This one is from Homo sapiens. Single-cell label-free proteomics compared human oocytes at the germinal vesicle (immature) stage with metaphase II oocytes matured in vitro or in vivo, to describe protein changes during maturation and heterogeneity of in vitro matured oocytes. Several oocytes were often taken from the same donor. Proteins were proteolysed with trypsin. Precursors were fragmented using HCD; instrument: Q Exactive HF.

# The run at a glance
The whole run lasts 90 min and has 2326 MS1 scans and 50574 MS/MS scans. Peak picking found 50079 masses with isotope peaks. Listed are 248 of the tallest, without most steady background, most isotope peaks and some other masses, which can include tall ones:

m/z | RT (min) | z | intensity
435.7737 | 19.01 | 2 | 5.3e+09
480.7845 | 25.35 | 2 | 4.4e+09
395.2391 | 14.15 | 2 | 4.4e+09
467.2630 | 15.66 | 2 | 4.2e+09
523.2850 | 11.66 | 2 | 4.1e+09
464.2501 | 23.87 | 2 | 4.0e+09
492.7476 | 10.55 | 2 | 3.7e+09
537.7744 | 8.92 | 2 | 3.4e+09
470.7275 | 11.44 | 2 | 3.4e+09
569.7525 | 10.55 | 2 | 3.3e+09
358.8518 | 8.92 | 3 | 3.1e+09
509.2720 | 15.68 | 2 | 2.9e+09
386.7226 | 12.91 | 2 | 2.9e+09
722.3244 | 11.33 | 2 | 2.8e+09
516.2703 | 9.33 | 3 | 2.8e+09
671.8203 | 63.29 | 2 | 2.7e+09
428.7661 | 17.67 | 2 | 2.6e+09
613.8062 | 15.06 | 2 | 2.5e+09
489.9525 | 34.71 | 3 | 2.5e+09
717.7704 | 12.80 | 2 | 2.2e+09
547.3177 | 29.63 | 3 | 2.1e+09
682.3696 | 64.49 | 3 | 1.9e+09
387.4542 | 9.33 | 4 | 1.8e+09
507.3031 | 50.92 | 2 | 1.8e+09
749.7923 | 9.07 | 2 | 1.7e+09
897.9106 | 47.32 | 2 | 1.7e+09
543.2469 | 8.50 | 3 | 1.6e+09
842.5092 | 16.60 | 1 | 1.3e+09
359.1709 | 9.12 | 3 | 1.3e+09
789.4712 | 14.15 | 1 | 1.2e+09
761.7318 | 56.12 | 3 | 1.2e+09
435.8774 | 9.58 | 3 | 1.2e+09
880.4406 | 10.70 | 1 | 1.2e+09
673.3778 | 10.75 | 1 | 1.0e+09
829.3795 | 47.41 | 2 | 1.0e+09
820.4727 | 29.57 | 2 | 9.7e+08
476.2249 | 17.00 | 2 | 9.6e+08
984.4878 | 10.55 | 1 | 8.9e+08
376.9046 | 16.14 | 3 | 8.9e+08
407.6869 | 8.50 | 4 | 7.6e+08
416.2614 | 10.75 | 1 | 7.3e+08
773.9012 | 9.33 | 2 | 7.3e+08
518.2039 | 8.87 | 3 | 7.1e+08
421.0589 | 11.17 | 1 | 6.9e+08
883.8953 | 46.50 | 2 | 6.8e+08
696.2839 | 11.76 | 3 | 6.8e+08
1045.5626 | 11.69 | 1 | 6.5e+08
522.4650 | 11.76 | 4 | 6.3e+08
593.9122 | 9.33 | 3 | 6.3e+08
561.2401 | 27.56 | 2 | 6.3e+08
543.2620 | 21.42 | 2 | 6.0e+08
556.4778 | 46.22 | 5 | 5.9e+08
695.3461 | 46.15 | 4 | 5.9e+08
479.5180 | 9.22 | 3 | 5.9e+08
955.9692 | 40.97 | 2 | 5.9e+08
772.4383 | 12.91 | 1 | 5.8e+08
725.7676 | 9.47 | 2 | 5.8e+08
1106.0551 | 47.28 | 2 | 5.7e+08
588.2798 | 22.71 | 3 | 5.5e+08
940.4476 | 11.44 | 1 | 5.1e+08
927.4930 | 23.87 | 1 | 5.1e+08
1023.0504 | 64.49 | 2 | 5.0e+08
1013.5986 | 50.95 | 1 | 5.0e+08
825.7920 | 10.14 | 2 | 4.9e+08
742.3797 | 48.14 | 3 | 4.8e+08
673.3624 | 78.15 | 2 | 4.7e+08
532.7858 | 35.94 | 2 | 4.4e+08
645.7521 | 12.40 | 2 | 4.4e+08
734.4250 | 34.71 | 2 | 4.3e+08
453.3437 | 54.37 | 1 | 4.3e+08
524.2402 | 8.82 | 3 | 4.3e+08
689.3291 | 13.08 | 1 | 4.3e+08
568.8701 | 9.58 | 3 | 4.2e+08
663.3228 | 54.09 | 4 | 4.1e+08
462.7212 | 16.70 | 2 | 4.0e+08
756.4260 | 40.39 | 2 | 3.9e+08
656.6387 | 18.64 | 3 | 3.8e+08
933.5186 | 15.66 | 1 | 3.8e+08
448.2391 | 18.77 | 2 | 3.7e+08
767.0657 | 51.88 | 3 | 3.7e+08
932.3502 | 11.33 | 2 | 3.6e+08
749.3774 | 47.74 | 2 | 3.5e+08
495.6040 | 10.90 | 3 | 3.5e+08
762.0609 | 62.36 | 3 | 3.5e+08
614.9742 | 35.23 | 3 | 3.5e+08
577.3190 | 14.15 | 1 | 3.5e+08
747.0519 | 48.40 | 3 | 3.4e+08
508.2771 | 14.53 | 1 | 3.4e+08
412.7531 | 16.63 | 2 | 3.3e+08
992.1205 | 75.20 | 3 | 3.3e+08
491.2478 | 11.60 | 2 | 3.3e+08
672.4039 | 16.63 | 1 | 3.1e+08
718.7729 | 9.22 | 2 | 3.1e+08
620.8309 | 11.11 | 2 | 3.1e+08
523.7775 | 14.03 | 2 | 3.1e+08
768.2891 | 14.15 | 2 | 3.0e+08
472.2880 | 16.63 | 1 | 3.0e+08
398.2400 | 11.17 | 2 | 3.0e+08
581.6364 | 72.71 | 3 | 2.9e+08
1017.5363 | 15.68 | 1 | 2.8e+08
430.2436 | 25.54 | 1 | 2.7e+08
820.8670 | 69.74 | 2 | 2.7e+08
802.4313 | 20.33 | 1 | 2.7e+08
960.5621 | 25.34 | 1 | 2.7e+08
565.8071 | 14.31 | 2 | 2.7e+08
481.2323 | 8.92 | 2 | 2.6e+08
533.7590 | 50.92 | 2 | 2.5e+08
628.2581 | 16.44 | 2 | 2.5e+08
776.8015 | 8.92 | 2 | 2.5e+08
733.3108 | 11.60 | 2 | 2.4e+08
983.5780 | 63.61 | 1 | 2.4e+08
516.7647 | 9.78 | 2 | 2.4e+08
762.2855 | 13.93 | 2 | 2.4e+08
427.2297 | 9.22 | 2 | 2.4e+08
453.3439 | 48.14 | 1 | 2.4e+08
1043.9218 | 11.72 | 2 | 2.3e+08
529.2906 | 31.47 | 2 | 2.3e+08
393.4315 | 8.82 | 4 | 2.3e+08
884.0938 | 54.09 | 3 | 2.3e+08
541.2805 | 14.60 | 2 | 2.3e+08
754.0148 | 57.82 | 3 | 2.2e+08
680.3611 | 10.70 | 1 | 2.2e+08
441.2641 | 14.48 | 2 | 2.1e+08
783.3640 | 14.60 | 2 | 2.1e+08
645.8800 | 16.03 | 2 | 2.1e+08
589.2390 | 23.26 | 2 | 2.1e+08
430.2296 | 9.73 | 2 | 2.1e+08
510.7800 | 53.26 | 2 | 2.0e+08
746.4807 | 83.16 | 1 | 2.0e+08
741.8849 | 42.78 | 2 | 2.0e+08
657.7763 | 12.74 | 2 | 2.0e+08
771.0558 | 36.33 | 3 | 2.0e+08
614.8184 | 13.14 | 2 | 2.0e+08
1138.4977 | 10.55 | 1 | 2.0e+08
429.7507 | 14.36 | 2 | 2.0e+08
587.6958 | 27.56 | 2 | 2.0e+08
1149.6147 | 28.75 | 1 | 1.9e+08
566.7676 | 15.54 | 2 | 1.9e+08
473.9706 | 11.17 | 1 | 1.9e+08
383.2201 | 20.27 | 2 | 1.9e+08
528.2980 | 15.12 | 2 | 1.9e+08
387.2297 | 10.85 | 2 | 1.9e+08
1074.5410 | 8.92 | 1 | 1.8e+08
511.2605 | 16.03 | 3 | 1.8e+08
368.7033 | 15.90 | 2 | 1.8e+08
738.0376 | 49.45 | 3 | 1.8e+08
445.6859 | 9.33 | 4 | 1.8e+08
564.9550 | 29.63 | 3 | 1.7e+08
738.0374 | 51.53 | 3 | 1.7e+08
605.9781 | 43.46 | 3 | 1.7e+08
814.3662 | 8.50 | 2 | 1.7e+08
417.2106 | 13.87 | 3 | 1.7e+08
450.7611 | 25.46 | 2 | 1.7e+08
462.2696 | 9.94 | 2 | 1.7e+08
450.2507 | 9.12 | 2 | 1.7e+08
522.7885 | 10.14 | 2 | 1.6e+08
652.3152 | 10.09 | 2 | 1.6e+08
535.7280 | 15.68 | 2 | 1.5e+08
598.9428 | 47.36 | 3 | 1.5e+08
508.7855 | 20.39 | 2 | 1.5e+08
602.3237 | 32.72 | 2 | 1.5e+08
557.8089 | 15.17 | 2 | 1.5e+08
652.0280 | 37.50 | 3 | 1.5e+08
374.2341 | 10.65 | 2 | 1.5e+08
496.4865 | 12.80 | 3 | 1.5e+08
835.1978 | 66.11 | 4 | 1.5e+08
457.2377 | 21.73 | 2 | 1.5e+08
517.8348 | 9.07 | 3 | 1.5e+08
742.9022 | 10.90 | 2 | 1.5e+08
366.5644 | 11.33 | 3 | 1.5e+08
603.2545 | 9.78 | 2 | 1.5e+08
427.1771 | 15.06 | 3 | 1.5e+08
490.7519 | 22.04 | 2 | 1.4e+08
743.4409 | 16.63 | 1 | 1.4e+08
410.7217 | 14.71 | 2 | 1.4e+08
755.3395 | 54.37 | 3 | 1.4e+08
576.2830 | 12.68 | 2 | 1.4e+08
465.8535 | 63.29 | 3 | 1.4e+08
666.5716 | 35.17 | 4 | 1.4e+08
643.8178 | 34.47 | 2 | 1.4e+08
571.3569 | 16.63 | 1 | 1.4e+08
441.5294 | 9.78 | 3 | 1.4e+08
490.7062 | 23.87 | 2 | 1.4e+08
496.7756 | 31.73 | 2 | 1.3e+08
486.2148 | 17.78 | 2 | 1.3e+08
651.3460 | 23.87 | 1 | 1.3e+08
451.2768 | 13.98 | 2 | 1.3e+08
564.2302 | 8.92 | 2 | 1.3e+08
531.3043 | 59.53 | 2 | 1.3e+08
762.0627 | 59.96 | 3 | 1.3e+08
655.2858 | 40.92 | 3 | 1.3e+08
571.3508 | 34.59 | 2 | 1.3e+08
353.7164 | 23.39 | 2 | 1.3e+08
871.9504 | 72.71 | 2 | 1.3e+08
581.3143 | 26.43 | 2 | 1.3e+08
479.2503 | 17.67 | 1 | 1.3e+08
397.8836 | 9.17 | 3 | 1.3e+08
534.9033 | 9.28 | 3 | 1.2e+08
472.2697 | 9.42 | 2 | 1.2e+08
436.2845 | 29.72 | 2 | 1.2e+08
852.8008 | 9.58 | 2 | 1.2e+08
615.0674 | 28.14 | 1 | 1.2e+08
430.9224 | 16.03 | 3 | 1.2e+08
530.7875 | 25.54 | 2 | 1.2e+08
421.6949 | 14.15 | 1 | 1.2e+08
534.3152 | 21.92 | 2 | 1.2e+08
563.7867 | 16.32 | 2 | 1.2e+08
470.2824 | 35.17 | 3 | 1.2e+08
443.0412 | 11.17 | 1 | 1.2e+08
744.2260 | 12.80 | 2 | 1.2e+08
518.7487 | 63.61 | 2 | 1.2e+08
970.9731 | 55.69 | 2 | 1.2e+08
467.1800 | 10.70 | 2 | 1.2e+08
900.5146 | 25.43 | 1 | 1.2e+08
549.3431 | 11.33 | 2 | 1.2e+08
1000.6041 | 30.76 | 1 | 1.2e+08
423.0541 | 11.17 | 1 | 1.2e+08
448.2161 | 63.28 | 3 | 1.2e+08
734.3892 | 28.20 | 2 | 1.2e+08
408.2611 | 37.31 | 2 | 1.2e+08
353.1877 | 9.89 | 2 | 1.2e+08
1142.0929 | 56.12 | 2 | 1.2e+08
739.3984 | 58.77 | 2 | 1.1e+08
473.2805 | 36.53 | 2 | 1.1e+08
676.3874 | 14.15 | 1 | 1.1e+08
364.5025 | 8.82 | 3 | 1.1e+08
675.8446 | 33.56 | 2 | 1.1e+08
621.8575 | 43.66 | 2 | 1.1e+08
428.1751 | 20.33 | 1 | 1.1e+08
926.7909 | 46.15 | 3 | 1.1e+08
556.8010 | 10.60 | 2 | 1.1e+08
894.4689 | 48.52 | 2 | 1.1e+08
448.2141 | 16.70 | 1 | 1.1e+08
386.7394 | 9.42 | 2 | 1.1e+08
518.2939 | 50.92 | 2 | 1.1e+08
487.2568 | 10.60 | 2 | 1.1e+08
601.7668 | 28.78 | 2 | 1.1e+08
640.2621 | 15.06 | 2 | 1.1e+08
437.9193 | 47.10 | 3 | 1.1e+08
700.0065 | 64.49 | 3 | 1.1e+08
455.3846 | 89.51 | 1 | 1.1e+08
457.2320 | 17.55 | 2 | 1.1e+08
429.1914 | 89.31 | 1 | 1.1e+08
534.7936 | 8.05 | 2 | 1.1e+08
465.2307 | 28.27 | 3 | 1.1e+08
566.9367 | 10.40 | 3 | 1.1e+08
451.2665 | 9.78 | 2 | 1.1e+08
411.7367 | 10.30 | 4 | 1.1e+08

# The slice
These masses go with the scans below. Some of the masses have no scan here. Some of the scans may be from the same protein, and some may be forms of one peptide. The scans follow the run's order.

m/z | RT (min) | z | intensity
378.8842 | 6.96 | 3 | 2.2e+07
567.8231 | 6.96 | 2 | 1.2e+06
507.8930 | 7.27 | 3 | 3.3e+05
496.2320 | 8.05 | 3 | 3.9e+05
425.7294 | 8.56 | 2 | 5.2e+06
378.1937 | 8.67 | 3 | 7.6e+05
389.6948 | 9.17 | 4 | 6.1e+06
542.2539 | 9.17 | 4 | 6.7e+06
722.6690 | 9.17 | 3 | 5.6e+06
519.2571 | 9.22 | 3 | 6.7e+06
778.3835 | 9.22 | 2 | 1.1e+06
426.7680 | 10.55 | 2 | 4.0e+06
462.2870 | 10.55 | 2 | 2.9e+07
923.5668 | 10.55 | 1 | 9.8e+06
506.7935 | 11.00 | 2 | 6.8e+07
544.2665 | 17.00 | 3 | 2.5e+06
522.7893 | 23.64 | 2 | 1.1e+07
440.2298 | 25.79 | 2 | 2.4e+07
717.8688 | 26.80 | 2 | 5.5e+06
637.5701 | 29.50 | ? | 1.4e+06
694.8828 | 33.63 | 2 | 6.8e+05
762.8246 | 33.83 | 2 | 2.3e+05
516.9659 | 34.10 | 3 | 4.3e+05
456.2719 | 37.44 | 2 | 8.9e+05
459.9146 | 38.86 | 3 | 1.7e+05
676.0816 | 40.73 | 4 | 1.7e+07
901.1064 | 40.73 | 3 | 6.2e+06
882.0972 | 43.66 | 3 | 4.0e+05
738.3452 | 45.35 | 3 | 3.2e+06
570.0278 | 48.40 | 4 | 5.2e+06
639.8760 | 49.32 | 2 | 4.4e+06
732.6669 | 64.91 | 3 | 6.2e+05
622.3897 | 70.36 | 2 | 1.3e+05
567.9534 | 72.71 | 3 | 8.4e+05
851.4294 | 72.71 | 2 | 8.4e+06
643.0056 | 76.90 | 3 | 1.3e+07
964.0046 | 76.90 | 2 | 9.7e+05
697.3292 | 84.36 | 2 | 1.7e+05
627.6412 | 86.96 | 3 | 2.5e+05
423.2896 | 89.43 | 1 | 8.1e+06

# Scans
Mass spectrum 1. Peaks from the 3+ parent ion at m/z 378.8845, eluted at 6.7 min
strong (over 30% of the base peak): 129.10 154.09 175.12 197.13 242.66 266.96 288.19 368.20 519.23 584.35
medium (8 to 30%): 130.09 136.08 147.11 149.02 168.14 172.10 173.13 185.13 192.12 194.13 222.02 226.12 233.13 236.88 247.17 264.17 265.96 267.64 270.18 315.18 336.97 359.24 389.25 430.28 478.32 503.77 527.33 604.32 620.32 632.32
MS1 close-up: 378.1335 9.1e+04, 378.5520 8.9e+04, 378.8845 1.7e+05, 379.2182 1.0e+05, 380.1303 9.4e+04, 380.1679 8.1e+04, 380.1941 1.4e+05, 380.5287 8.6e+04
Candidates:
* KGVEHGPAAIR: 0.99
From: Arginase-2, mitochondrial (ARG2, P78540)
Peak assignments: {"y1": 175.12, "y3": 359.24, "y4": 430.28, "y5": 527.33, "y5(2+)": 264.17, "y6": 584.35, "y10(2+)": 503.77, "b5-NH3(2+)": 267.64}

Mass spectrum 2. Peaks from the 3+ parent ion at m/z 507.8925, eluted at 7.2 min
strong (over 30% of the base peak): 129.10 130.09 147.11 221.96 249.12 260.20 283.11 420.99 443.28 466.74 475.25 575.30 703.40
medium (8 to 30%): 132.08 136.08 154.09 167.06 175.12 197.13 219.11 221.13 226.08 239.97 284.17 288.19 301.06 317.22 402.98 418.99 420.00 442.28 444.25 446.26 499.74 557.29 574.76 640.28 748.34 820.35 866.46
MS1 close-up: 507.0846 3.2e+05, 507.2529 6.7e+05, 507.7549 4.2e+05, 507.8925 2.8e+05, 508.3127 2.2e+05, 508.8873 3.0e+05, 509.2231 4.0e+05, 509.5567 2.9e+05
Candidates:
* NQMAEKDEYEHK: 0.90
From: Heat shock-related 70 kDa protein 2 (HSPA2, P54652)
Peak assignments: {"y1": 147.11, "y2": 284.17, "y6": 820.35, "y9(2+)": 574.76, "y10(2+)": 640.28, "y1-H2O": 129.10, "y1-NH3": 130.09, "b2-NH3": 226.08, "imm Y": 136.08}
Probably mixed in: M(ox)YKEEGLK, charge 2, m/z 507.25; its peaks: y2 260.20, y3 317.22, y4 446.26, y5 575.30, y6 703.40, y7 866.46

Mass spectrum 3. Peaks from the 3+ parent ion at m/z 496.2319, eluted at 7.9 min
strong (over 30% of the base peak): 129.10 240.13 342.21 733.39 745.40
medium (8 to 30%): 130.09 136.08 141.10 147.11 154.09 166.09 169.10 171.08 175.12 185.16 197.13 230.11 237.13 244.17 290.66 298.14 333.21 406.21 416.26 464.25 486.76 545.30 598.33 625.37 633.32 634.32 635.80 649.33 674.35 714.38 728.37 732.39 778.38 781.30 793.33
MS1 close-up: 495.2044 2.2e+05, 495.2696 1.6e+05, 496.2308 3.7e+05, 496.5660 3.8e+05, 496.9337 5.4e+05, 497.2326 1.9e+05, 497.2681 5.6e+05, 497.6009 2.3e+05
Candidates:
* N(deam)TSKDEHEELQR: 0.85
* another sequence or form: 0.15
From: NACHT, LRR and PYD domains-containing protein 13 (NLRP13, Q86W25)
Peak assignments: {"y1": 175.12, "y3": 416.26, "y4": 545.30, "y5": 674.35, "y6(2+)": 406.21, "y10(2+)": 635.80}

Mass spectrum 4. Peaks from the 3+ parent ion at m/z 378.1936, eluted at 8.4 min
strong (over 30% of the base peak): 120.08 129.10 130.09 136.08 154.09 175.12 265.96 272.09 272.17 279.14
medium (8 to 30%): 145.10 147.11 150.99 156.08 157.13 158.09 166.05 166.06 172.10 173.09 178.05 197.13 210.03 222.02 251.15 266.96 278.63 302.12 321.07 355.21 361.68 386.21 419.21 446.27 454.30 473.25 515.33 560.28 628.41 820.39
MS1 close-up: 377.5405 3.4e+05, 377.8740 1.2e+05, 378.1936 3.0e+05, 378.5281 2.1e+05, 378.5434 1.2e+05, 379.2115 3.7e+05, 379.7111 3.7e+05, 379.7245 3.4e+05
Candidates:
* AEPLHLC(cam)HR: 0.50
* PGTRRDDSTK: 0.15
* another sequence or form: 0.35
From: Pseudouridylate synthase RPUSD4, mitochondrial (RPUSD4, Q96CM3), if the peptide is right
Peak assignments, assuming the first: {"y1": 175.12, "y5(2+)": 361.68, "y1-NH3": 158.09, "a2": 173.09}

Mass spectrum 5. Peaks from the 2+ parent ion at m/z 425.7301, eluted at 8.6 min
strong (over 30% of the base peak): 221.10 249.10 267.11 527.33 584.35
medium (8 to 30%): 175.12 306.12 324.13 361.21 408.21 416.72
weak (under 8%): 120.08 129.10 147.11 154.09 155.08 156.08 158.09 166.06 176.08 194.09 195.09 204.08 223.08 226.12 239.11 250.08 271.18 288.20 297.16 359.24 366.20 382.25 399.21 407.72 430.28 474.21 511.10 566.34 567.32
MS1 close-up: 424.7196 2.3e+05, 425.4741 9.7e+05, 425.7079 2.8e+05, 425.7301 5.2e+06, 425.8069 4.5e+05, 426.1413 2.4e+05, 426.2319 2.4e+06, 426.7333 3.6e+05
Compared with scan 1, the neutral mass is about 284.19 Da lighter. The peaks in common include that scan's y1, y3, y4, y5 and y6.
Candidates:
* EHGPAAIR: 0.99
From: Arginase-2, mitochondrial (ARG2, P78540)
Peak assignments: {"y1": 175.12, "y2": 288.20, "y3": 359.24, "y4": 430.28, "y5": 527.33, "y6": 584.35, "y7(2+)": 361.21, "b2": 267.11, "b3": 324.13, "y1-NH3": 158.09, "y2-NH3": 271.18, "y6-NH3": 567.32, "b2-H2O": 249.10, "b3-H2O": 306.12, "b5-H2O": 474.21, "a2": 239.11, "p-H2O(2+)": 416.72, "GP internal": 155.08, "HG internal": 195.09, "GPA internal": 226.12, "GPAA internal": 297.16}

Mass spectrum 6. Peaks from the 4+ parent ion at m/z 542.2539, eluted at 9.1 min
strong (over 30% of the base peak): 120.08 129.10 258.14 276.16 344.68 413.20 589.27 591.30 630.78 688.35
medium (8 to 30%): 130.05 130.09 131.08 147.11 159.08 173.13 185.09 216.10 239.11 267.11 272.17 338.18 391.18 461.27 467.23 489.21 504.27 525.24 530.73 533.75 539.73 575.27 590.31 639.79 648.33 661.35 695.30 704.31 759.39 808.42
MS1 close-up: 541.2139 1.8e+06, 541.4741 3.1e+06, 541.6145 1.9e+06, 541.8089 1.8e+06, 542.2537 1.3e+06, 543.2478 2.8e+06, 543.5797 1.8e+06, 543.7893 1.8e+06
Candidates:
* VTHETSAHEGQTEAPSIDEK: 0.99
From: Ubiquitin carboxyl-terminal hydrolase isozyme L3 (UCHL3, P15374)
Peak assignments: {"y1": 147.11, "y2": 276.16, "y3": 391.18, "y4": 504.27, "y5": 591.30, "y6": 688.35, "y6(2+)": 344.68, "y7": 759.39, "b3": 338.18, "b4": 467.23, "b10(2+)": 525.24, "b11(2+)": 589.27, "b12(2+)": 639.79, "b13(2+)": 704.31, "y1-H2O": 129.10, "y1-NH3": 130.09, "y2-H2O": 258.14, "b12-H2O(2+)": 630.78, "b13-H2O(2+)": 695.30, "a2": 173.13, "SA-CO internal": 131.08, "SA internal": 159.08, "PS internal": 185.09, "TH internal": 239.11, "HE internal": 267.11, "PSID internal": 413.20}
Probably mixed in: ADDKETC(cam)FAEEGKK, charge 3, m/z 543.25; its peaks: y4 461.27, y5 590.31, y6 661.35, y7 808.42

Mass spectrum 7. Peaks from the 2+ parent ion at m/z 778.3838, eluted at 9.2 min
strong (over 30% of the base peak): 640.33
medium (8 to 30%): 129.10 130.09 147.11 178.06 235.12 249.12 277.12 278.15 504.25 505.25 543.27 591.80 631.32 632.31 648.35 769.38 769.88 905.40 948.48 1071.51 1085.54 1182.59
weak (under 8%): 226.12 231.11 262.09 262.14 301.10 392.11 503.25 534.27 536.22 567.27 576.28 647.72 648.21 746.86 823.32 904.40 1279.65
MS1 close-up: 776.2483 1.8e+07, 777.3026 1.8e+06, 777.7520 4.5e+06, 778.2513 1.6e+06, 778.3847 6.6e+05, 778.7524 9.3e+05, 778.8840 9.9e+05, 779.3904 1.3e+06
Candidates:
* EFPPHSTKPQEMK: 0.99
From: NACHT, LRR and PYD domains-containing protein 13 (NLRP13, Q86W25)
Peak assignments: {"y1": 147.11, "y2": 278.15, "y5": 632.31, "y8": 948.48, "y9": 1085.54, "y9(2+)": 543.27, "y10": 1182.59, "y10(2+)": 591.80, "y11": 1279.65, "y11(2+)": 640.33, "b2": 277.12, "y1-H2O": 129.10, "y1-NH3": 130.09, "y9-H2O(2+)": 534.27, "y11-H2O(2+)": 631.32, "a2": 249.12, "p-H2O(2+)": 769.38, "PQ internal": 226.12, "PH internal": 235.12, "PPHSTK internal": 648.35, "p-H2O(2+) iso1": 769.88}

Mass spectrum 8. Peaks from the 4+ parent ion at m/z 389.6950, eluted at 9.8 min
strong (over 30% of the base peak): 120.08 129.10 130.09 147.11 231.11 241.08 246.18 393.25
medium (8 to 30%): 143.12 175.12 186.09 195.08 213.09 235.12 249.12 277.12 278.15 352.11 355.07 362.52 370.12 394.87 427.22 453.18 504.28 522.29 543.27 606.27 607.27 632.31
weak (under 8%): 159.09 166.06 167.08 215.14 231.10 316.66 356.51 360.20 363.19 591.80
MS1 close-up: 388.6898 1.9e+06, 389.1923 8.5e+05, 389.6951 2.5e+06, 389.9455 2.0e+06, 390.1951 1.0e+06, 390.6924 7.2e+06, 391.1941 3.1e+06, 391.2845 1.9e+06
Same neutral mass as scan 7, in a different charge state. Shared peaks include scan 7's b2, y1, y2, y5, y9(2+) and y10(2+).
Candidates:
* EFPPHSTKPQEMK: 0.99
From: NACHT, LRR and PYD domains-containing protein 13 (NLRP13, Q86W25)
Peak assignments: {"y1": 147.11, "y2": 278.15, "y5": 632.31, "y5(2+)": 316.66, "y9(2+)": 543.27, "y9(3+)": 362.52, "y10(2+)": 591.80, "y10(3+)": 394.87, "y11(3+)": 427.22, "b2": 277.12, "y1-H2O": 129.10, "y1-NH3": 130.09, "a2": 249.12, "imm F": 120.08}

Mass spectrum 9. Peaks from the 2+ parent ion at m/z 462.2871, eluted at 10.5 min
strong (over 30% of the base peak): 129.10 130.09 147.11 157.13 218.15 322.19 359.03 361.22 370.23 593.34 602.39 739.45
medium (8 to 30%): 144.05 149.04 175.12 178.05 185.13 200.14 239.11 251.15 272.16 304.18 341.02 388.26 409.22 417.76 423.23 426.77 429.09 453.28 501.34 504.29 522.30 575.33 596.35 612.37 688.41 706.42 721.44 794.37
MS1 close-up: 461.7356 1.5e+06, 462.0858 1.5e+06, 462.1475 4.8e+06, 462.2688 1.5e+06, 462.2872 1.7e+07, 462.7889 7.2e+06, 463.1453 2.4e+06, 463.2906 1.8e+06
Candidates:
* ALHTLGLAK: 0.99
From: NACHT, LRR and PYD domains-containing protein 13 (NLRP13, Q86W25)
Peak assignments: {"y1": 147.11, "y2": 218.15, "y4": 388.26, "y5": 501.34, "y6": 602.39, "y7": 739.45, "y7(2+)": 370.23, "y8(2+)": 426.77, "b2": 185.13, "b3": 322.19, "b4": 423.23, "b6": 593.34, "b7": 706.42, "y1-H2O": 129.10, "y1-NH3": 130.09, "y2-H2O": 200.14, "y7-H2O": 721.44, "y7-H2O(2+)": 361.22, "y8-H2O(2+)": 417.76, "b3-H2O": 304.18, "b6-H2O": 575.33, "b7-H2O": 688.41, "a2": 157.13, "p-H2O(2+)": 453.28, "HT internal": 239.11, "LH internal": 251.15, "TLG internal": 272.16, "HTLG internal": 409.22}

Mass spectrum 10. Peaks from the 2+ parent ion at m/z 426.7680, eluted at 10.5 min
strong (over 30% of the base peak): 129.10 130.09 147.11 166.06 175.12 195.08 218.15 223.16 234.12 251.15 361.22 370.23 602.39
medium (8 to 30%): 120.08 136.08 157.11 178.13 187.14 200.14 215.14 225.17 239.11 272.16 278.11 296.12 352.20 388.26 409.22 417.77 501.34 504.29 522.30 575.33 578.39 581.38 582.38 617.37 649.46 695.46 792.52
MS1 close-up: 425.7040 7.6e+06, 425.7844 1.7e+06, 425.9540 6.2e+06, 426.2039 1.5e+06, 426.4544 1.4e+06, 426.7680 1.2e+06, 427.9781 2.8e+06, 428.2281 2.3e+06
Relative to scan 9, the neutral mass is about 71.04 Da lighter. The two peak together, so the shorter may have broken off the longer in the ion source. Recurring here: scan 9's y1, y2, y4, y5, y6 and y7(2+). Shifted by that mass: scan 9's b3 to 251.15 (b2 here), b4 to 352.20 (b3 here), b6 to 522.30 (b5 here).
Candidates:
* LHTLGLAK: 0.99
From: NACHT, LRR and PYD domains-containing protein 13 (NLRP13, Q86W25)
Peak assignments: {"y1": 147.11, "y2": 218.15, "y4": 388.26, "y5": 501.34, "y6": 602.39, "y7(2+)": 370.23, "b2": 251.15, "b3": 352.20, "b5": 522.30, "y1-H2O": 129.10, "y1-NH3": 130.09, "y2-H2O": 200.14, "y7-H2O(2+)": 361.22, "b5-H2O": 504.29, "b6-H2O": 617.37, "a2": 223.16, "TL-CO internal": 187.14, "TL internal": 215.14, "HT internal": 239.11, "TLG internal": 272.16, "HTLG internal": 409.22}

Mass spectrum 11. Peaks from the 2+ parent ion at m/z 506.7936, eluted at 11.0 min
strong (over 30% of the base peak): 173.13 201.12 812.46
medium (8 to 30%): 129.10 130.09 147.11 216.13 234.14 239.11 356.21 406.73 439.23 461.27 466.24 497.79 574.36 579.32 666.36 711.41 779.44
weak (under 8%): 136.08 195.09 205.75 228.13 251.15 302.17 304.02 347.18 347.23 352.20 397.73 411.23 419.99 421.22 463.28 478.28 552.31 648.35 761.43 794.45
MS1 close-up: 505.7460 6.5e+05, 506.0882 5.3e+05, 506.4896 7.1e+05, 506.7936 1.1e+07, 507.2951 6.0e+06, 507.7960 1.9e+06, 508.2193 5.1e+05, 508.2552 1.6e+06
Candidates:
* SLTHLNLSK: 0.99
From: NACHT, LRR and PYD domains-containing protein 13 (NLRP13, Q86W25)
Peak assignments: {"y1": 147.11, "y2": 234.14, "y3": 347.23, "y4": 461.27, "y5": 574.36, "y6": 711.41, "y6(2+)": 356.21, "y7": 812.46, "y7(2+)": 406.73, "y8(2+)": 463.28, "b2": 201.12, "b3": 302.17, "b4": 439.23, "b5": 552.31, "b6": 666.36, "b7": 779.44, "y1-H2O": 129.10, "y1-NH3": 130.09, "y2-H2O": 216.13, "y7-H2O": 794.45, "y7-H2O(2+)": 397.73, "b4-H2O": 421.22, "b6-H2O": 648.35, "b7-H2O": 761.43, "a2": 173.13, "a4": 411.23, "p-H2O(2+)": 497.79, "LN internal": 228.13, "TH internal": 239.11, "HL internal": 251.15, "LTH internal": 352.20, "THLN internal": 466.24, "HLNL internal": 478.28}

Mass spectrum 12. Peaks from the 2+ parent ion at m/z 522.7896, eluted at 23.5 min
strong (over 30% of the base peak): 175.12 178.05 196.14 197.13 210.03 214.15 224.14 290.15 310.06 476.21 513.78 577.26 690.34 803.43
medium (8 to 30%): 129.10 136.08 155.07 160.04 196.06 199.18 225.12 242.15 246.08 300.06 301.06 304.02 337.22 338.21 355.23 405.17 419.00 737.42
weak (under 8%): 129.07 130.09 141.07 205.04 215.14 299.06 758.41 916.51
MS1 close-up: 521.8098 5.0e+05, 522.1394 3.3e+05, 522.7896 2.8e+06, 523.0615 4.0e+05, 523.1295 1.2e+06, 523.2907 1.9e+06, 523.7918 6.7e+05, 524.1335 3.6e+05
Candidates:
* QLLLTADDR: 0.99
From: Fructose-bisphosphate aldolase A (ALDOA, P04075)
Peak assignments: {"y1": 175.12, "y2": 290.15, "y3": 405.17, "y4": 476.21, "y5": 577.26, "y6": 690.34, "y7": 803.43, "y8": 916.51, "b2": 242.15, "b3": 355.23, "b2-H2O": 224.14, "b2-NH3": 225.12, "b3-H2O": 337.22, "b3-NH3": 338.21, "b7-H2O": 737.42, "a2": 214.15, "p-H2O(2+)": 513.78, "LT-H2O internal": 197.13, "LT internal": 215.14}

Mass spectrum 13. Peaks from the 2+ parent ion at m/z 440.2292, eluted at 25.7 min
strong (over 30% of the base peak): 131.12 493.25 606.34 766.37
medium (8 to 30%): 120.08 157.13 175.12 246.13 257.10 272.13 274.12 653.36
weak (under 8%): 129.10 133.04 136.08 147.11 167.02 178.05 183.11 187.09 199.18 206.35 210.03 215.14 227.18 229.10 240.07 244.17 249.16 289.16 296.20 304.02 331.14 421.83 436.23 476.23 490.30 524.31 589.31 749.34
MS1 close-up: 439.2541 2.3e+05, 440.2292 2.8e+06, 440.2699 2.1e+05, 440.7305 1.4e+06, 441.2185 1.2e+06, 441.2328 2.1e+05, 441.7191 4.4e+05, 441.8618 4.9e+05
Candidates:
* LC(cam)LGFNR: 0.99
From: NACHT, LRR and PYD domains-containing protein 13 (NLRP13, Q86W25)
Peak assignments: {"y1": 175.12, "y2": 289.16, "y3": 436.23, "y4": 493.25, "y5": 606.34, "y6": 766.37, "b2": 274.12, "y2-NH3": 272.13, "y4-NH3": 476.23, "y5-NH3": 589.31, "y6-NH3": 749.34, "a2": 246.13, "C(cam)LG internal": 331.14, "imm F": 120.08, "imm C(cam)": 133.04}

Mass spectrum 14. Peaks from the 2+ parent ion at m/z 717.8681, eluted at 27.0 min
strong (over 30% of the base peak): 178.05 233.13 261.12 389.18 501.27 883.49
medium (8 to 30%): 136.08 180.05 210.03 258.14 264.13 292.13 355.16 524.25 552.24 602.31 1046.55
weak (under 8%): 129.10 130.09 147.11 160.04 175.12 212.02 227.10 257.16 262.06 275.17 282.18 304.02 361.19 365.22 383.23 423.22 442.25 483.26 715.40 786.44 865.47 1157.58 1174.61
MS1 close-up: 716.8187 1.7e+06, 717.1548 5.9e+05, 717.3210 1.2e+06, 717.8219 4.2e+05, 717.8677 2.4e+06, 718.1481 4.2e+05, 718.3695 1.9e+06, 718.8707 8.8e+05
Candidates:
* PYQYPALTPEQK: 0.99
From: Fructose-bisphosphate aldolase A (ALDOA, P04075)
Peak assignments: {"y1": 147.11, "y2": 275.17, "y4": 501.27, "y5": 602.31, "y6": 715.40, "y7": 786.44, "y8": 883.49, "y8(2+)": 442.25, "y9": 1046.55, "y10": 1174.61, "b2": 261.12, "b3": 389.18, "b4": 552.24, "y1-H2O": 129.10, "y1-NH3": 130.09, "y2-H2O": 257.16, "y2-NH3": 258.14, "y4-H2O": 483.26, "y8-H2O": 865.47, "y10-NH3": 1157.58, "a2": 233.13, "a3": 361.19, "a4": 524.25, "PE internal": 227.10, "YQ-CO internal": 264.13, "PAL internal": 282.18, "YQ internal": 292.13, "PEQ internal": 355.16, "PALT internal": 383.23, "imm Y": 136.08}

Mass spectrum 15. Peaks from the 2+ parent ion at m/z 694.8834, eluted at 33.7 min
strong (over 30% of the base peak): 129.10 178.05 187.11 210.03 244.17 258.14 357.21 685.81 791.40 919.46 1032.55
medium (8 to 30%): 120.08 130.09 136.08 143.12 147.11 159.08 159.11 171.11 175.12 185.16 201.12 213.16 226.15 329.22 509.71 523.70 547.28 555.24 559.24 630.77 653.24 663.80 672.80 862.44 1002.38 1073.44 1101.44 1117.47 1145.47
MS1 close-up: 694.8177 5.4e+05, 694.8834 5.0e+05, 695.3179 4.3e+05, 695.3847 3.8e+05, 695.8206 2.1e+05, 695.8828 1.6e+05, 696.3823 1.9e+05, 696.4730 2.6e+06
Candidates:
* SVAVIGAPFSQGQK: 0.99
From: Arginase-2, mitochondrial (ARG2, P78540)
Peak assignments: {"y1": 147.11, "y5": 547.28, "y7": 791.40, "y8": 862.44, "y9": 919.46, "y10": 1032.55, "b2": 187.11, "b3": 258.14, "b4": 357.21, "y1-H2O": 129.10, "y1-NH3": 130.09, "a2": 159.11, "a4": 329.22, "VA-CO internal": 143.12, "VA internal": 171.11, "VI-CO internal": 185.16, "VI internal": 213.16, "imm F": 120.08}

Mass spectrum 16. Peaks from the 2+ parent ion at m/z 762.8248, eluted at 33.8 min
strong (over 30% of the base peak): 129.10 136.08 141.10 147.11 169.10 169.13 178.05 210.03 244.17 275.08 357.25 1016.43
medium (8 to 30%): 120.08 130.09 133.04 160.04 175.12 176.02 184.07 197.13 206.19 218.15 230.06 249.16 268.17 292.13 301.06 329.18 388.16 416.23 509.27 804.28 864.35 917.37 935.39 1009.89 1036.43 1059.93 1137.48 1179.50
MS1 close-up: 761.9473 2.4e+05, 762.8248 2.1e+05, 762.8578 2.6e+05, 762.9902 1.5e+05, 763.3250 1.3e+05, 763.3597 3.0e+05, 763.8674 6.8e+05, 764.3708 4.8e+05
Candidates:
* C(cam)NLTTAC(cam)C(cam)QHLF: 0.99
From: NACHT, LRR and PYD domains-containing protein 13 (NLRP13, Q86W25)
Peak assignments: {"y3": 416.23, "y6": 864.35, "y7": 935.39, "y8": 1036.43, "y9": 1137.48, "b2": 275.08, "b3": 388.16, "a1": 133.04, "imm F": 120.08}

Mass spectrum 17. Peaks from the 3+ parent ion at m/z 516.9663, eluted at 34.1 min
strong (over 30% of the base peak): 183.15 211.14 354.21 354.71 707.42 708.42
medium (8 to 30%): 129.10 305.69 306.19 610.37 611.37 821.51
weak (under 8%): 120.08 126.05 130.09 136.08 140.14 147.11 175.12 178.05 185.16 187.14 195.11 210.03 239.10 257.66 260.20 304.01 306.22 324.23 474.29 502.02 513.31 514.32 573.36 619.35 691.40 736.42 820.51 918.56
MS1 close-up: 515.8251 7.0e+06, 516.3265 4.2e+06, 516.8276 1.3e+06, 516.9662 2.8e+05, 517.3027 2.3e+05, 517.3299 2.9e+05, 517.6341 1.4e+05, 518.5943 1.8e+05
Candidates:
* KYHISALYVVDLK: 0.90
From: UDP-glucose:glycoprotein glucosyltransferase 1 (UGGT1, Q9NYU2) (or a close relative)
Peak assignments: {"y1": 147.11, "y2": 260.20, "y4": 474.29, "y5": 573.36, "y6": 736.42, "y1-H2O": 129.10, "y1-NH3": 130.09, "imm Y": 136.08}
Probably mixed in: LPLPPPQIR, charge 2, m/z 515.83; its peaks: y1 175.12, b2 211.14, b3 324.23, y4 513.31, y5 610.37, y6 707.42, y7 820.51

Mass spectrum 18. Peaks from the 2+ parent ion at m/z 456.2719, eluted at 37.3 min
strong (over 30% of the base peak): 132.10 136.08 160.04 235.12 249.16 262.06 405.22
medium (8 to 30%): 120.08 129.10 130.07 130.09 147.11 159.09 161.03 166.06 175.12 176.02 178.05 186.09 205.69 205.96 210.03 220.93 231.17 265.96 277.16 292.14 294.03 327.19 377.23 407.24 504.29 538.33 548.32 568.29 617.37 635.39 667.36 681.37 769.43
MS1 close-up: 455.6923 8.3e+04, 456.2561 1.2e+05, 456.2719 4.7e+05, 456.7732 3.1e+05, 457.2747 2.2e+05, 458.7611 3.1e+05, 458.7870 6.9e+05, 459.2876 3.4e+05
Candidates:
* IYPHGLVL: 0.98
From: Spermine synthase (SMS, P52788)
Peak assignments: {"y1": 132.10, "y2": 231.17, "y5": 538.33, "y6": 635.39, "b2": 277.16, "b5": 568.29, "b6": 681.37, "a2": 249.16, "PHG internal": 292.14, "PHGL internal": 405.22, "HGLV internal": 407.24, "PHGLV internal": 504.29, "imm Y": 136.08}

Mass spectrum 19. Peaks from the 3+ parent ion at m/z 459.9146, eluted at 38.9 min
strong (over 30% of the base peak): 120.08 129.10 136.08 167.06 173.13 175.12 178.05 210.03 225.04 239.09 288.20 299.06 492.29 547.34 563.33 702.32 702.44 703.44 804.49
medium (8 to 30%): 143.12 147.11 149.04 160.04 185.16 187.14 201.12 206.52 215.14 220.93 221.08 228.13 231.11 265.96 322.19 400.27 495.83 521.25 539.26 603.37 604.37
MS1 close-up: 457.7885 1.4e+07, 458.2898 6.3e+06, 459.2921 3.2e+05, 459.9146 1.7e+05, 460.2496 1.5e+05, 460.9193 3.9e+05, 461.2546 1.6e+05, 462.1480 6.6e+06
Candidates:
* NSHSLYLAGIFR: 0.99
From: Coatomer subunit gamma-2 (COPG2, Q9UBF2)
Peak assignments: {"y1": 175.12, "y2": 322.19, "y4": 492.29, "y5": 563.33, "b5": 539.26, "b6": 702.32, "b5-H2O": 521.25, "imm F": 120.08, "imm Y": 136.08}

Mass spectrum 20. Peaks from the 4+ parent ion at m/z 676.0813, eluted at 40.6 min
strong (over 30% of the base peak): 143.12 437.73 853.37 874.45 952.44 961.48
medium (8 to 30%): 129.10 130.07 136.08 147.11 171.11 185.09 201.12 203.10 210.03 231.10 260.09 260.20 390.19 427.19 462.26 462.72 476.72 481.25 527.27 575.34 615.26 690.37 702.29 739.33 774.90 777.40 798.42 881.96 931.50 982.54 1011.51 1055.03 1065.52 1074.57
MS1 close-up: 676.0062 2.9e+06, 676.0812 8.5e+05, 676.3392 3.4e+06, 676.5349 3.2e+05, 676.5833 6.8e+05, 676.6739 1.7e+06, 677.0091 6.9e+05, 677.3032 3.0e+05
Candidates:
* AVSDGYSC(cam)VTLGGDHSLAIGTISGHAR: 0.90
From: Arginase-2, mitochondrial (ARG2, P78540)
Peak assignments: {"y5": 527.27, "y8": 798.42, "y10": 982.54, "y16(2+)": 774.90, "y18(2+)": 881.96, "y19(2+)": 931.50, "y20(2+)": 1011.51, "y21(2+)": 1055.03, "b2": 171.11, "a2": 143.12, "SDG internal": 260.09, "imm Y": 136.08}
Probably mixed in: TEEIHENVISPSDLSDIK, charge 3, m/z 676.00; its peaks: y1 147.11, b2 231.10, y2 260.20, y4 462.26, y5 575.34, y6 690.37, b6 739.33, y7 777.40, b7 853.37, y8 874.45, b8 952.44, y9 961.48, b9 1065.52, y10 1074.57

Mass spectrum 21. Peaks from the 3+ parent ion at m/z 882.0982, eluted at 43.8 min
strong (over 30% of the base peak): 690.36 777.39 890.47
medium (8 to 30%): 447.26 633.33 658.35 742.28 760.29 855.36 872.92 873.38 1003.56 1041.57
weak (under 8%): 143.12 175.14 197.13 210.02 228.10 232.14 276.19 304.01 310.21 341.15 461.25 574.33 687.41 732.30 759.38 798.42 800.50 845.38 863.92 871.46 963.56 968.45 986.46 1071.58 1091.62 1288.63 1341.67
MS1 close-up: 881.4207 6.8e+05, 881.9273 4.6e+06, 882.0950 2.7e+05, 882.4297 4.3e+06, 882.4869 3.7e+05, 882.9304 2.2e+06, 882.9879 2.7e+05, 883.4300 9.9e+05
Candidates:
* AVSDGYSCVTLGGDHSLAIGTISGHAR: 0.35
* another sequence or form: 0.65
From: Arginase-2, mitochondrial (ARG2, P78540), if the peptide is right
Peak assignments: {"y8": 798.42, "y9-H2O(2+)": 447.26, "a2": 143.12}

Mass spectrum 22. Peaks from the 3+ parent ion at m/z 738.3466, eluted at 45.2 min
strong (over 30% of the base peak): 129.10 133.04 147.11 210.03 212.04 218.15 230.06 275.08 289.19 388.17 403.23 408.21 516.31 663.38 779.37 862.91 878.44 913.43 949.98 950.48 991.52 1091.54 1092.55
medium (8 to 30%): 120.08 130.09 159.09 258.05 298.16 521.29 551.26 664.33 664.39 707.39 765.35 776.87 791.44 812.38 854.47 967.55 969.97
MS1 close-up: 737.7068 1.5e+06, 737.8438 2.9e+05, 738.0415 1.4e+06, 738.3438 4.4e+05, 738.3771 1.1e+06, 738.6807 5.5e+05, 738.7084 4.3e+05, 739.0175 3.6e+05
Candidates:
* C(cam)NLTTAC(cam)C(cam)QHLFSVLSSSK: 0.99
From: NACHT, LRR and PYD domains-containing protein 13 (NLRP13, Q86W25)
Peak assignments: {"y1": 147.11, "y4": 408.21, "y5": 521.29, "y7": 707.39, "y8": 854.47, "y9": 967.55, "y13(2+)": 776.87, "y14(2+)": 812.38, "y15(2+)": 862.91, "y16(2+)": 913.43, "y17(2+)": 969.97, "b2": 275.08, "b3": 388.17, "y1-H2O": 129.10, "y1-NH3": 130.09, "b2-NH3": 258.05, "a1": 133.04, "imm F": 120.08}
Probably mixed in: LGEHNIDVLEGNEQFINAAK, charge 3, m/z 737.71; its peaks: y2 218.15, y3 289.19, y4 403.23, y5 516.31, b5 551.26, y6 663.38, b7 779.37, y7 791.44, b8 878.44, b9 991.52, y10 1091.54

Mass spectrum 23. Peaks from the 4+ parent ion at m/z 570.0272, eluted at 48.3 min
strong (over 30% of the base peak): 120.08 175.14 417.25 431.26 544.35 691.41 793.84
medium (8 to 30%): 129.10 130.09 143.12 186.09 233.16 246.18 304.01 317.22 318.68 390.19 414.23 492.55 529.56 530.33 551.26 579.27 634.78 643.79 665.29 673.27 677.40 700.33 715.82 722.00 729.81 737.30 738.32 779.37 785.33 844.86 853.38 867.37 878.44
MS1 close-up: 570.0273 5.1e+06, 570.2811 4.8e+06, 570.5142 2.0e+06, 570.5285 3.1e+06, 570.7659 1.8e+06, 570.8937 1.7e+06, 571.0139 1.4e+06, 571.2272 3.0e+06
Candidates:
* LGEHNIKVLEGNEQFINAAK and an iron(III) ion in place of three protons (+52.911 Da), position not fixed by the fragments: 0.40
* another sequence or form: 0.60
From: Trypsin-3 (PRSS3, P35030), if the peptide is right
Peak assignments: {"y19(3+)": 722.00, "b5": 551.26, "y1-H2O": 129.10, "y1-NH3": 130.09, "a2": 143.12, "imm F": 120.08}

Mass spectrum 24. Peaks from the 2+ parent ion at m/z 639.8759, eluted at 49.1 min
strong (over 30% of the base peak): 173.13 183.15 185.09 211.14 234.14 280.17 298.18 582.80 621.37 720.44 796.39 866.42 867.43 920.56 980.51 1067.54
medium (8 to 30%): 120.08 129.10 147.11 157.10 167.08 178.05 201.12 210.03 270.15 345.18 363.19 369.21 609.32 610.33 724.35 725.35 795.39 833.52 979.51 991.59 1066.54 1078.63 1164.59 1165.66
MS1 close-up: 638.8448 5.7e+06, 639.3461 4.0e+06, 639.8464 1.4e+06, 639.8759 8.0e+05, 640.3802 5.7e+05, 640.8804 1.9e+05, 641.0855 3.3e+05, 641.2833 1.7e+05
Candidates:
* ISSASIVYIGLR: 0.99
From: Arginase-2, mitochondrial (ARG2, P78540)
Peak assignments: {"y5": 621.37, "y6": 720.44, "y7": 833.52, "y8": 920.56, "y9": 991.59, "y10": 1078.63, "y11": 1165.66, "b2": 201.12, "b3-H2O": 270.15, "a2": 173.13}

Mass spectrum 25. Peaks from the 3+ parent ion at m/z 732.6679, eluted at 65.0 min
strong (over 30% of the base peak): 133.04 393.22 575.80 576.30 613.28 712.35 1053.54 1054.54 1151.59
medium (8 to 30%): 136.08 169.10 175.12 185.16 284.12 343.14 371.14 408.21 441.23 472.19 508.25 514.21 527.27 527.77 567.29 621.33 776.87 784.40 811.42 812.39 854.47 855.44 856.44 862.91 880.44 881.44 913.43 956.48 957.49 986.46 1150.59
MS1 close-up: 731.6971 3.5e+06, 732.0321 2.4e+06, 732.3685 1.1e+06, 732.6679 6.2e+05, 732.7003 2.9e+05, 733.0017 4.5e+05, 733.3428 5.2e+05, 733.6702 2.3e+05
Candidates:
* C(cam)N(-nh3)LTTAC(cam)C(cam)QHLFSVLSSSK: 0.40
* another sequence or form: 0.60
From: NACHT, LRR and PYD domains-containing protein 13 (NLRP13, Q86W25), if the peptide is right
Peak assignments: {"y4": 408.21, "y8": 854.47, "y13(2+)": 776.87, "y14(2+)": 812.39, "y15(2+)": 862.91, "y16(2+)": 913.43, "b3": 371.14, "b4": 472.19, "a1": 133.04, "a3": 343.14}

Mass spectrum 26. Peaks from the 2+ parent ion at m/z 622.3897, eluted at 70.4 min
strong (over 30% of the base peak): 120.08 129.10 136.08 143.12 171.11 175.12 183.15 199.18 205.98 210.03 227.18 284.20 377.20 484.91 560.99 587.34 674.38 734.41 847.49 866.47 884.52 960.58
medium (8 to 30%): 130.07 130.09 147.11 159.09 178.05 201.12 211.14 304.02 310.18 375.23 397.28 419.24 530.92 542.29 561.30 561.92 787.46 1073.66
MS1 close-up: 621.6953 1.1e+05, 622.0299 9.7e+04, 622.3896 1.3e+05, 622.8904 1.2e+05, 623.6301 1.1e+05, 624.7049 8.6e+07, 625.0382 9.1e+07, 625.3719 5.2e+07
Candidates:
* AVLLLFPITEK: 0.99
From: Ubiquitin carboxyl-terminal hydrolase isozyme L3 (UCHL3, P15374)
Peak assignments: {"y1": 147.11, "y3": 377.20, "y5": 587.34, "y6": 734.41, "y7": 847.49, "y8": 960.58, "y9": 1073.66, "b2": 171.11, "b3": 284.20, "b4": 397.28, "y1-H2O": 129.10, "y1-NH3": 130.09, "a2": 143.12, "PI-CO internal": 183.15, "LL-CO internal": 199.18, "PI internal": 211.14, "LL internal": 227.18, "imm F": 120.08}

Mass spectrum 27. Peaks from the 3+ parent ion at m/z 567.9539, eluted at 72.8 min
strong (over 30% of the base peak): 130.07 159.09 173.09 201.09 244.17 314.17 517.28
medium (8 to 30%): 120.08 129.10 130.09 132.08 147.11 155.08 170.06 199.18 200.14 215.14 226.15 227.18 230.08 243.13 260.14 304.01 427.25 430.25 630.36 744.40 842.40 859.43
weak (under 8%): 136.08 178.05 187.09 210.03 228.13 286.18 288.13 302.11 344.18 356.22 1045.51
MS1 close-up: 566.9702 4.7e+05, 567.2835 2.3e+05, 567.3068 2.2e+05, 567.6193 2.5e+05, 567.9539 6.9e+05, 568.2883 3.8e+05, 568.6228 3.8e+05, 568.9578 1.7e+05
Candidates:
* AELLETWDNISWPK: 0.99
From: NACHT, LRR and PYD domains-containing protein 13 (NLRP13, Q86W25)
Peak assignments: {"y1": 147.11, "y2": 244.17, "y3": 430.25, "y4": 517.28, "y5": 630.36, "y6": 744.40, "y7": 859.43, "y8": 1045.51, "b2": 201.09, "b3": 314.17, "b4": 427.25, "y1-H2O": 129.10, "y1-NH3": 130.09, "y2-H2O": 226.15, "y7-NH3": 842.40, "a2": 173.09, "a3": 286.18, "LL-CO internal": 199.18, "NI-CO internal": 200.14, "EL-CO internal": 215.14, "LL internal": 227.18, "NI internal": 228.13, "DN internal": 230.08, "EL internal": 243.13, "TW-CO internal": 260.14, "TW internal": 288.13, "WD internal": 302.11, "LET internal": 344.18, "ELL internal": 356.22, "imm W": 159.09}

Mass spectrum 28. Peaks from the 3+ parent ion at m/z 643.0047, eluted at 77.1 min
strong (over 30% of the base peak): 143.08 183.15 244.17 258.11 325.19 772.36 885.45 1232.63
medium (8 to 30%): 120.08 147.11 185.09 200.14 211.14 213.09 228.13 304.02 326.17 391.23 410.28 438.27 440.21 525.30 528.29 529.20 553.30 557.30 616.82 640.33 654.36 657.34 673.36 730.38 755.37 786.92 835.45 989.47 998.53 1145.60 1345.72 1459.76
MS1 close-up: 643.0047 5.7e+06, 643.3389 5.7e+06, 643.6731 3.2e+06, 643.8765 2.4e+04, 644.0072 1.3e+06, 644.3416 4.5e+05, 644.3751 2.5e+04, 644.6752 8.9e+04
Candidates:
* AADPLNLSFLLDEHFPK: 0.99
From: NACHT, LRR and PYD domains-containing protein 13 (NLRP13, Q86W25)
Peak assignments: {"y1": 147.11, "y2": 244.17, "y3": 391.23, "y4": 528.29, "y5": 657.34, "y6": 772.36, "y7": 885.45, "y8": 998.53, "y9": 1145.60, "y10": 1232.63, "y10(2+)": 616.82, "y11": 1345.72, "y11(2+)": 673.36, "y12": 1459.76, "y12(2+)": 730.38, "y13(2+)": 786.92, "y14(2+)": 835.45, "y14(3+)": 557.30, "b2": 143.08, "b3": 258.11, "PL-CO internal": 183.15, "DP-CO internal": 185.09, "LN-CO internal": 200.14, "PL internal": 211.14, "DP internal": 213.09, "LN internal": 228.13, "PLN internal": 325.19, "DPL internal": 326.17, "PLNL internal": 438.27, "DPLN internal": 440.21, "PLNLS internal": 525.30, "DEHF internal": 529.20, "imm F": 120.08}

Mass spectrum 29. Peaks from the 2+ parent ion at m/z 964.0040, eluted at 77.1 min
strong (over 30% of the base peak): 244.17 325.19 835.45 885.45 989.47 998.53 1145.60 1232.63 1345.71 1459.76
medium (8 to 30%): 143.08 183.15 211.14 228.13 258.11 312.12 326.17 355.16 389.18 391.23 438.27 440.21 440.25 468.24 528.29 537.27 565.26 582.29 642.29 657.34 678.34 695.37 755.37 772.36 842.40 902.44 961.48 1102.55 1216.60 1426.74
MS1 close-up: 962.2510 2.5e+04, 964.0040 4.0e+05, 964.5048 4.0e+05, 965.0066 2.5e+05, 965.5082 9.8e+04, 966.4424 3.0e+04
The same neutral mass as scan 28, at another charge and at about the same time. The peaks in common include that scan's y6, y7, y8, y9, y10, y11, y12 and y14(2+).
Candidates:
* AADPLNLSFLLDEHFPK: 0.99
From: NACHT, LRR and PYD domains-containing protein 13 (NLRP13, Q86W25)
Peak assignments: {"y2": 244.17, "y3": 391.23, "y4": 528.29, "y5": 657.34, "y6": 772.36, "y7": 885.45, "y8": 998.53, "y9": 1145.60, "y10": 1232.63, "y11": 1345.71, "y12": 1459.76, "y14(2+)": 835.45, "b2": 143.08, "b3": 258.11, "b4": 355.16, "b5": 468.24, "b6": 582.29, "b7": 695.37, "b6-NH3": 565.26, "b7-NH3": 678.34, "a5": 440.25, "PL-CO internal": 183.15, "PL internal": 211.14, "LN internal": 228.13, "PLN internal": 325.19, "DPL internal": 326.17, "PLNL internal": 438.27, "DPLN internal": 440.21}

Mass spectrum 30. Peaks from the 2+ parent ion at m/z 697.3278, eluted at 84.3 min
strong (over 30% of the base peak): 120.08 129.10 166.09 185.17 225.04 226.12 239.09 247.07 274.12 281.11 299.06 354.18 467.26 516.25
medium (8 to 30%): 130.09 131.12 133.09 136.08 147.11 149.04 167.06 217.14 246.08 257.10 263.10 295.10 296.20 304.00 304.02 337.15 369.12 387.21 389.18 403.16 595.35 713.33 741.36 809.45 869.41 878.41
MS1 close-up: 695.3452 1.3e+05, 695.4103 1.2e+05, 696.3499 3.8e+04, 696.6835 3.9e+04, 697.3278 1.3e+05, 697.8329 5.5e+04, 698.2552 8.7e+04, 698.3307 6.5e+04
Candidates:
* LC(cam)LEPQQLMDF: 0.99
From: NACHT, LRR and PYD domains-containing protein 13 (NLRP13, Q86W25)
Peak assignments: {"y1": 166.09, "y2": 281.11, "y7": 878.41, "b2": 274.12, "b3": 387.21, "b4": 516.25, "b6": 741.36, "b7": 869.41, "y2-H2O": 263.10, "PQQ internal": 354.18, "C(cam)LE internal": 403.16, "PQQL internal": 467.26, "PQQLMD internal": 713.33, "imm F": 120.08}

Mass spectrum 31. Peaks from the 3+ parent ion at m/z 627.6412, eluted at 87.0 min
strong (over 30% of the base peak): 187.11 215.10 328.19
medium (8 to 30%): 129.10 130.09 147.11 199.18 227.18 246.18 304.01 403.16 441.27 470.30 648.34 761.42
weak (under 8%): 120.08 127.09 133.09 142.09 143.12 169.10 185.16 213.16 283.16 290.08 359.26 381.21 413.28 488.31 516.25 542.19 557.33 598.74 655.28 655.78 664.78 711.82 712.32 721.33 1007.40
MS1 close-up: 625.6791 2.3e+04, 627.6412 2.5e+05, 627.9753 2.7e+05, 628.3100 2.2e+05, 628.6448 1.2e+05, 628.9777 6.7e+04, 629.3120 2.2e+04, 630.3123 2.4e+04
Candidates:
* DVLILGGGDGGILC(cam)EIVK with an iron(III) ion in place of three protons (+52.911 Da) (unlocalised): 0.90
From: Spermine synthase (SMS, P52788)
Peak assignments: {"y1": 147.11, "y2": 246.18, "y3": 359.26, "y4": 488.31, "y5": 648.34, "y6": 761.42, "y6(2+)": 381.21, "b2": 215.10, "b3": 328.19, "b4": 441.27, "b11": 1007.40, "y1-H2O": 129.10, "y1-NH3": 130.09, "y4-H2O": 470.30, "y13-H2O(2+)": 655.28, "y14-H2O(2+)": 711.82, "a2": 187.11, "a4": 413.28, "VL-CO internal": 185.16, "LI-CO internal": 199.18, "VL internal": 213.16, "LI internal": 227.18, "C(cam)E internal": 290.08, "LC(cam)E internal": 403.16, "ILC(cam)E internal": 516.25}

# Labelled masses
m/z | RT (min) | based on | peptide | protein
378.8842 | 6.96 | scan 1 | KGVEHGPAAIR | ARG2
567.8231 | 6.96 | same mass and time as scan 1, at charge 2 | KGVEHGPAAIR | ARG2
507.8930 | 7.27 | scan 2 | NQMAEKDEYEHK | HSPA2
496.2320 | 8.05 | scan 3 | N(deam)TSKDEHEELQR | NLRP13
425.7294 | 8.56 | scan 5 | EHGPAAIR | ARG2
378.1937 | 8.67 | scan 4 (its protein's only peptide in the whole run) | AEPLHLC(cam)HR (uncertain) | RPUSD4, if the peptide is right (rests on one peptide)
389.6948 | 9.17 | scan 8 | EFPPHSTKPQEMK | NLRP13
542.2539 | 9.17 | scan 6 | VTHETSAHEGQTEAPSIDEK | UCHL3
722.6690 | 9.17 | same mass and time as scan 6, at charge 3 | VTHETSAHEGQTEAPSIDEK | UCHL3
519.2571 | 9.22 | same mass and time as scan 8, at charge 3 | EFPPHSTKPQEMK | NLRP13
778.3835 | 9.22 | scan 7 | EFPPHSTKPQEMK | NLRP13
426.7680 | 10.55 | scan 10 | LHTLGLAK | NLRP13
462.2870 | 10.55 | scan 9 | ALHTLGLAK | NLRP13
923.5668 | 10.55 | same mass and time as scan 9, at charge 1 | ALHTLGLAK | NLRP13
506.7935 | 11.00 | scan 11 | SLTHLNLSK | NLRP13
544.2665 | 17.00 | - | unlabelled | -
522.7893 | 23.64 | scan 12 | QLLLTADDR | ALDOA
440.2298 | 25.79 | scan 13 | LC(cam)LGFNR | NLRP13
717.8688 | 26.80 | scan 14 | PYQYPALTPEQK | ALDOA
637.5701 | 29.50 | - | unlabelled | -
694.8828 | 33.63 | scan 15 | SVAVIGAPFSQGQK | ARG2
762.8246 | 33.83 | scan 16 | C(cam)NLTTAC(cam)C(cam)QHLF | NLRP13
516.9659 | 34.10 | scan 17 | KYHISALYVVDLK | UGGT1 (or a close relative)
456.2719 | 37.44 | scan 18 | IYPHGLVL | SMS
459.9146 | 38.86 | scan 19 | NSHSLYLAGIFR | COPG2
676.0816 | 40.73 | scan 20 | AVSDGYSC(cam)VTLGGDHSLAIGTISGHAR | ARG2
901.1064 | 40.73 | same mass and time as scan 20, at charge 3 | AVSDGYSC(cam)VTLGGDHSLAIGTISGHAR | ARG2
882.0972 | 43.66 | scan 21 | AVSDGYSCVTLGGDHSLAIGTISGHAR (only a guess) | ARG2, if the peptide is right
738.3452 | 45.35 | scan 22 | C(cam)NLTTAC(cam)C(cam)QHLFSVLSSSK | NLRP13
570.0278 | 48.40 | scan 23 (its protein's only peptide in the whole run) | LGEHNIKVLEGNEQFINAAK plus an iron(III) ion in place of three protons (+52.911 Da), site not determined (only a guess) | PRSS3, if the peptide is right (rests on one peptide)
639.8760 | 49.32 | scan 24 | ISSASIVYIGLR | ARG2
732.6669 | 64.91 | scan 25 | C(cam)N(-nh3)LTTAC(cam)C(cam)QHLFSVLSSSK (only a guess) | NLRP13, if the peptide is right
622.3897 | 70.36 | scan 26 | AVLLLFPITEK | UCHL3
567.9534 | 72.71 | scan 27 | AELLETWDNISWPK | NLRP13
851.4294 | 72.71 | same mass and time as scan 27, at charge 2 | AELLETWDNISWPK | NLRP13
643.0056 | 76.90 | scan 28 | AADPLNLSFLLDEHFPK | NLRP13
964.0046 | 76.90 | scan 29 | AADPLNLSFLLDEHFPK | NLRP13
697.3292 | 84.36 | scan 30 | LC(cam)LEPQQLMDF | NLRP13
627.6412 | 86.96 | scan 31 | DVLILGGGDGGILC(cam)EIVK, carrying an iron(III) ion in place of three protons (+52.911 Da) at an undetermined site | SMS
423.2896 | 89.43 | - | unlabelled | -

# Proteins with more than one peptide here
- Scans 1, 5, 15, 20 and 24: 5 peptides of Arginase-2, mitochondrial (ARG2, P78540). These scans cover residues 25-38, 40-50, 106-132 and 188-199 of its 354 residues. Scan 21 may belong here too.
- Scans 3, 7, 8, 9, 10, 11, 13, 16, 22, 27, 28, 29 and 30: 11 peptides of NACHT, LRR and PYD domains-containing protein 13 (NLRP13, Q86W25). These scans cover residues 34-44, 62-78, 186-199, 206-217, 555-567, 843-849, 896-904 and 981-1008 of its 1043 residues. Scan 25 may belong here too.
- Scans 6 and 26: 2 peptides of Ubiquitin carboxyl-terminal hydrolase isozyme L3 (UCHL3, P15374). These scans cover residues 51-61 and 146-165 of its 230 residues.
- Scans 12 and 14: 2 peptides of Fructose-bisphosphate aldolase A (ALDOA, P04075). These scans cover residues 2-13 and 61-69 of its 364 residues.
- Scans 18 and 31: 2 peptides of Spermine synthase (SMS, P52788). These scans cover residues 63-70 and 193-210 of its 366 residues.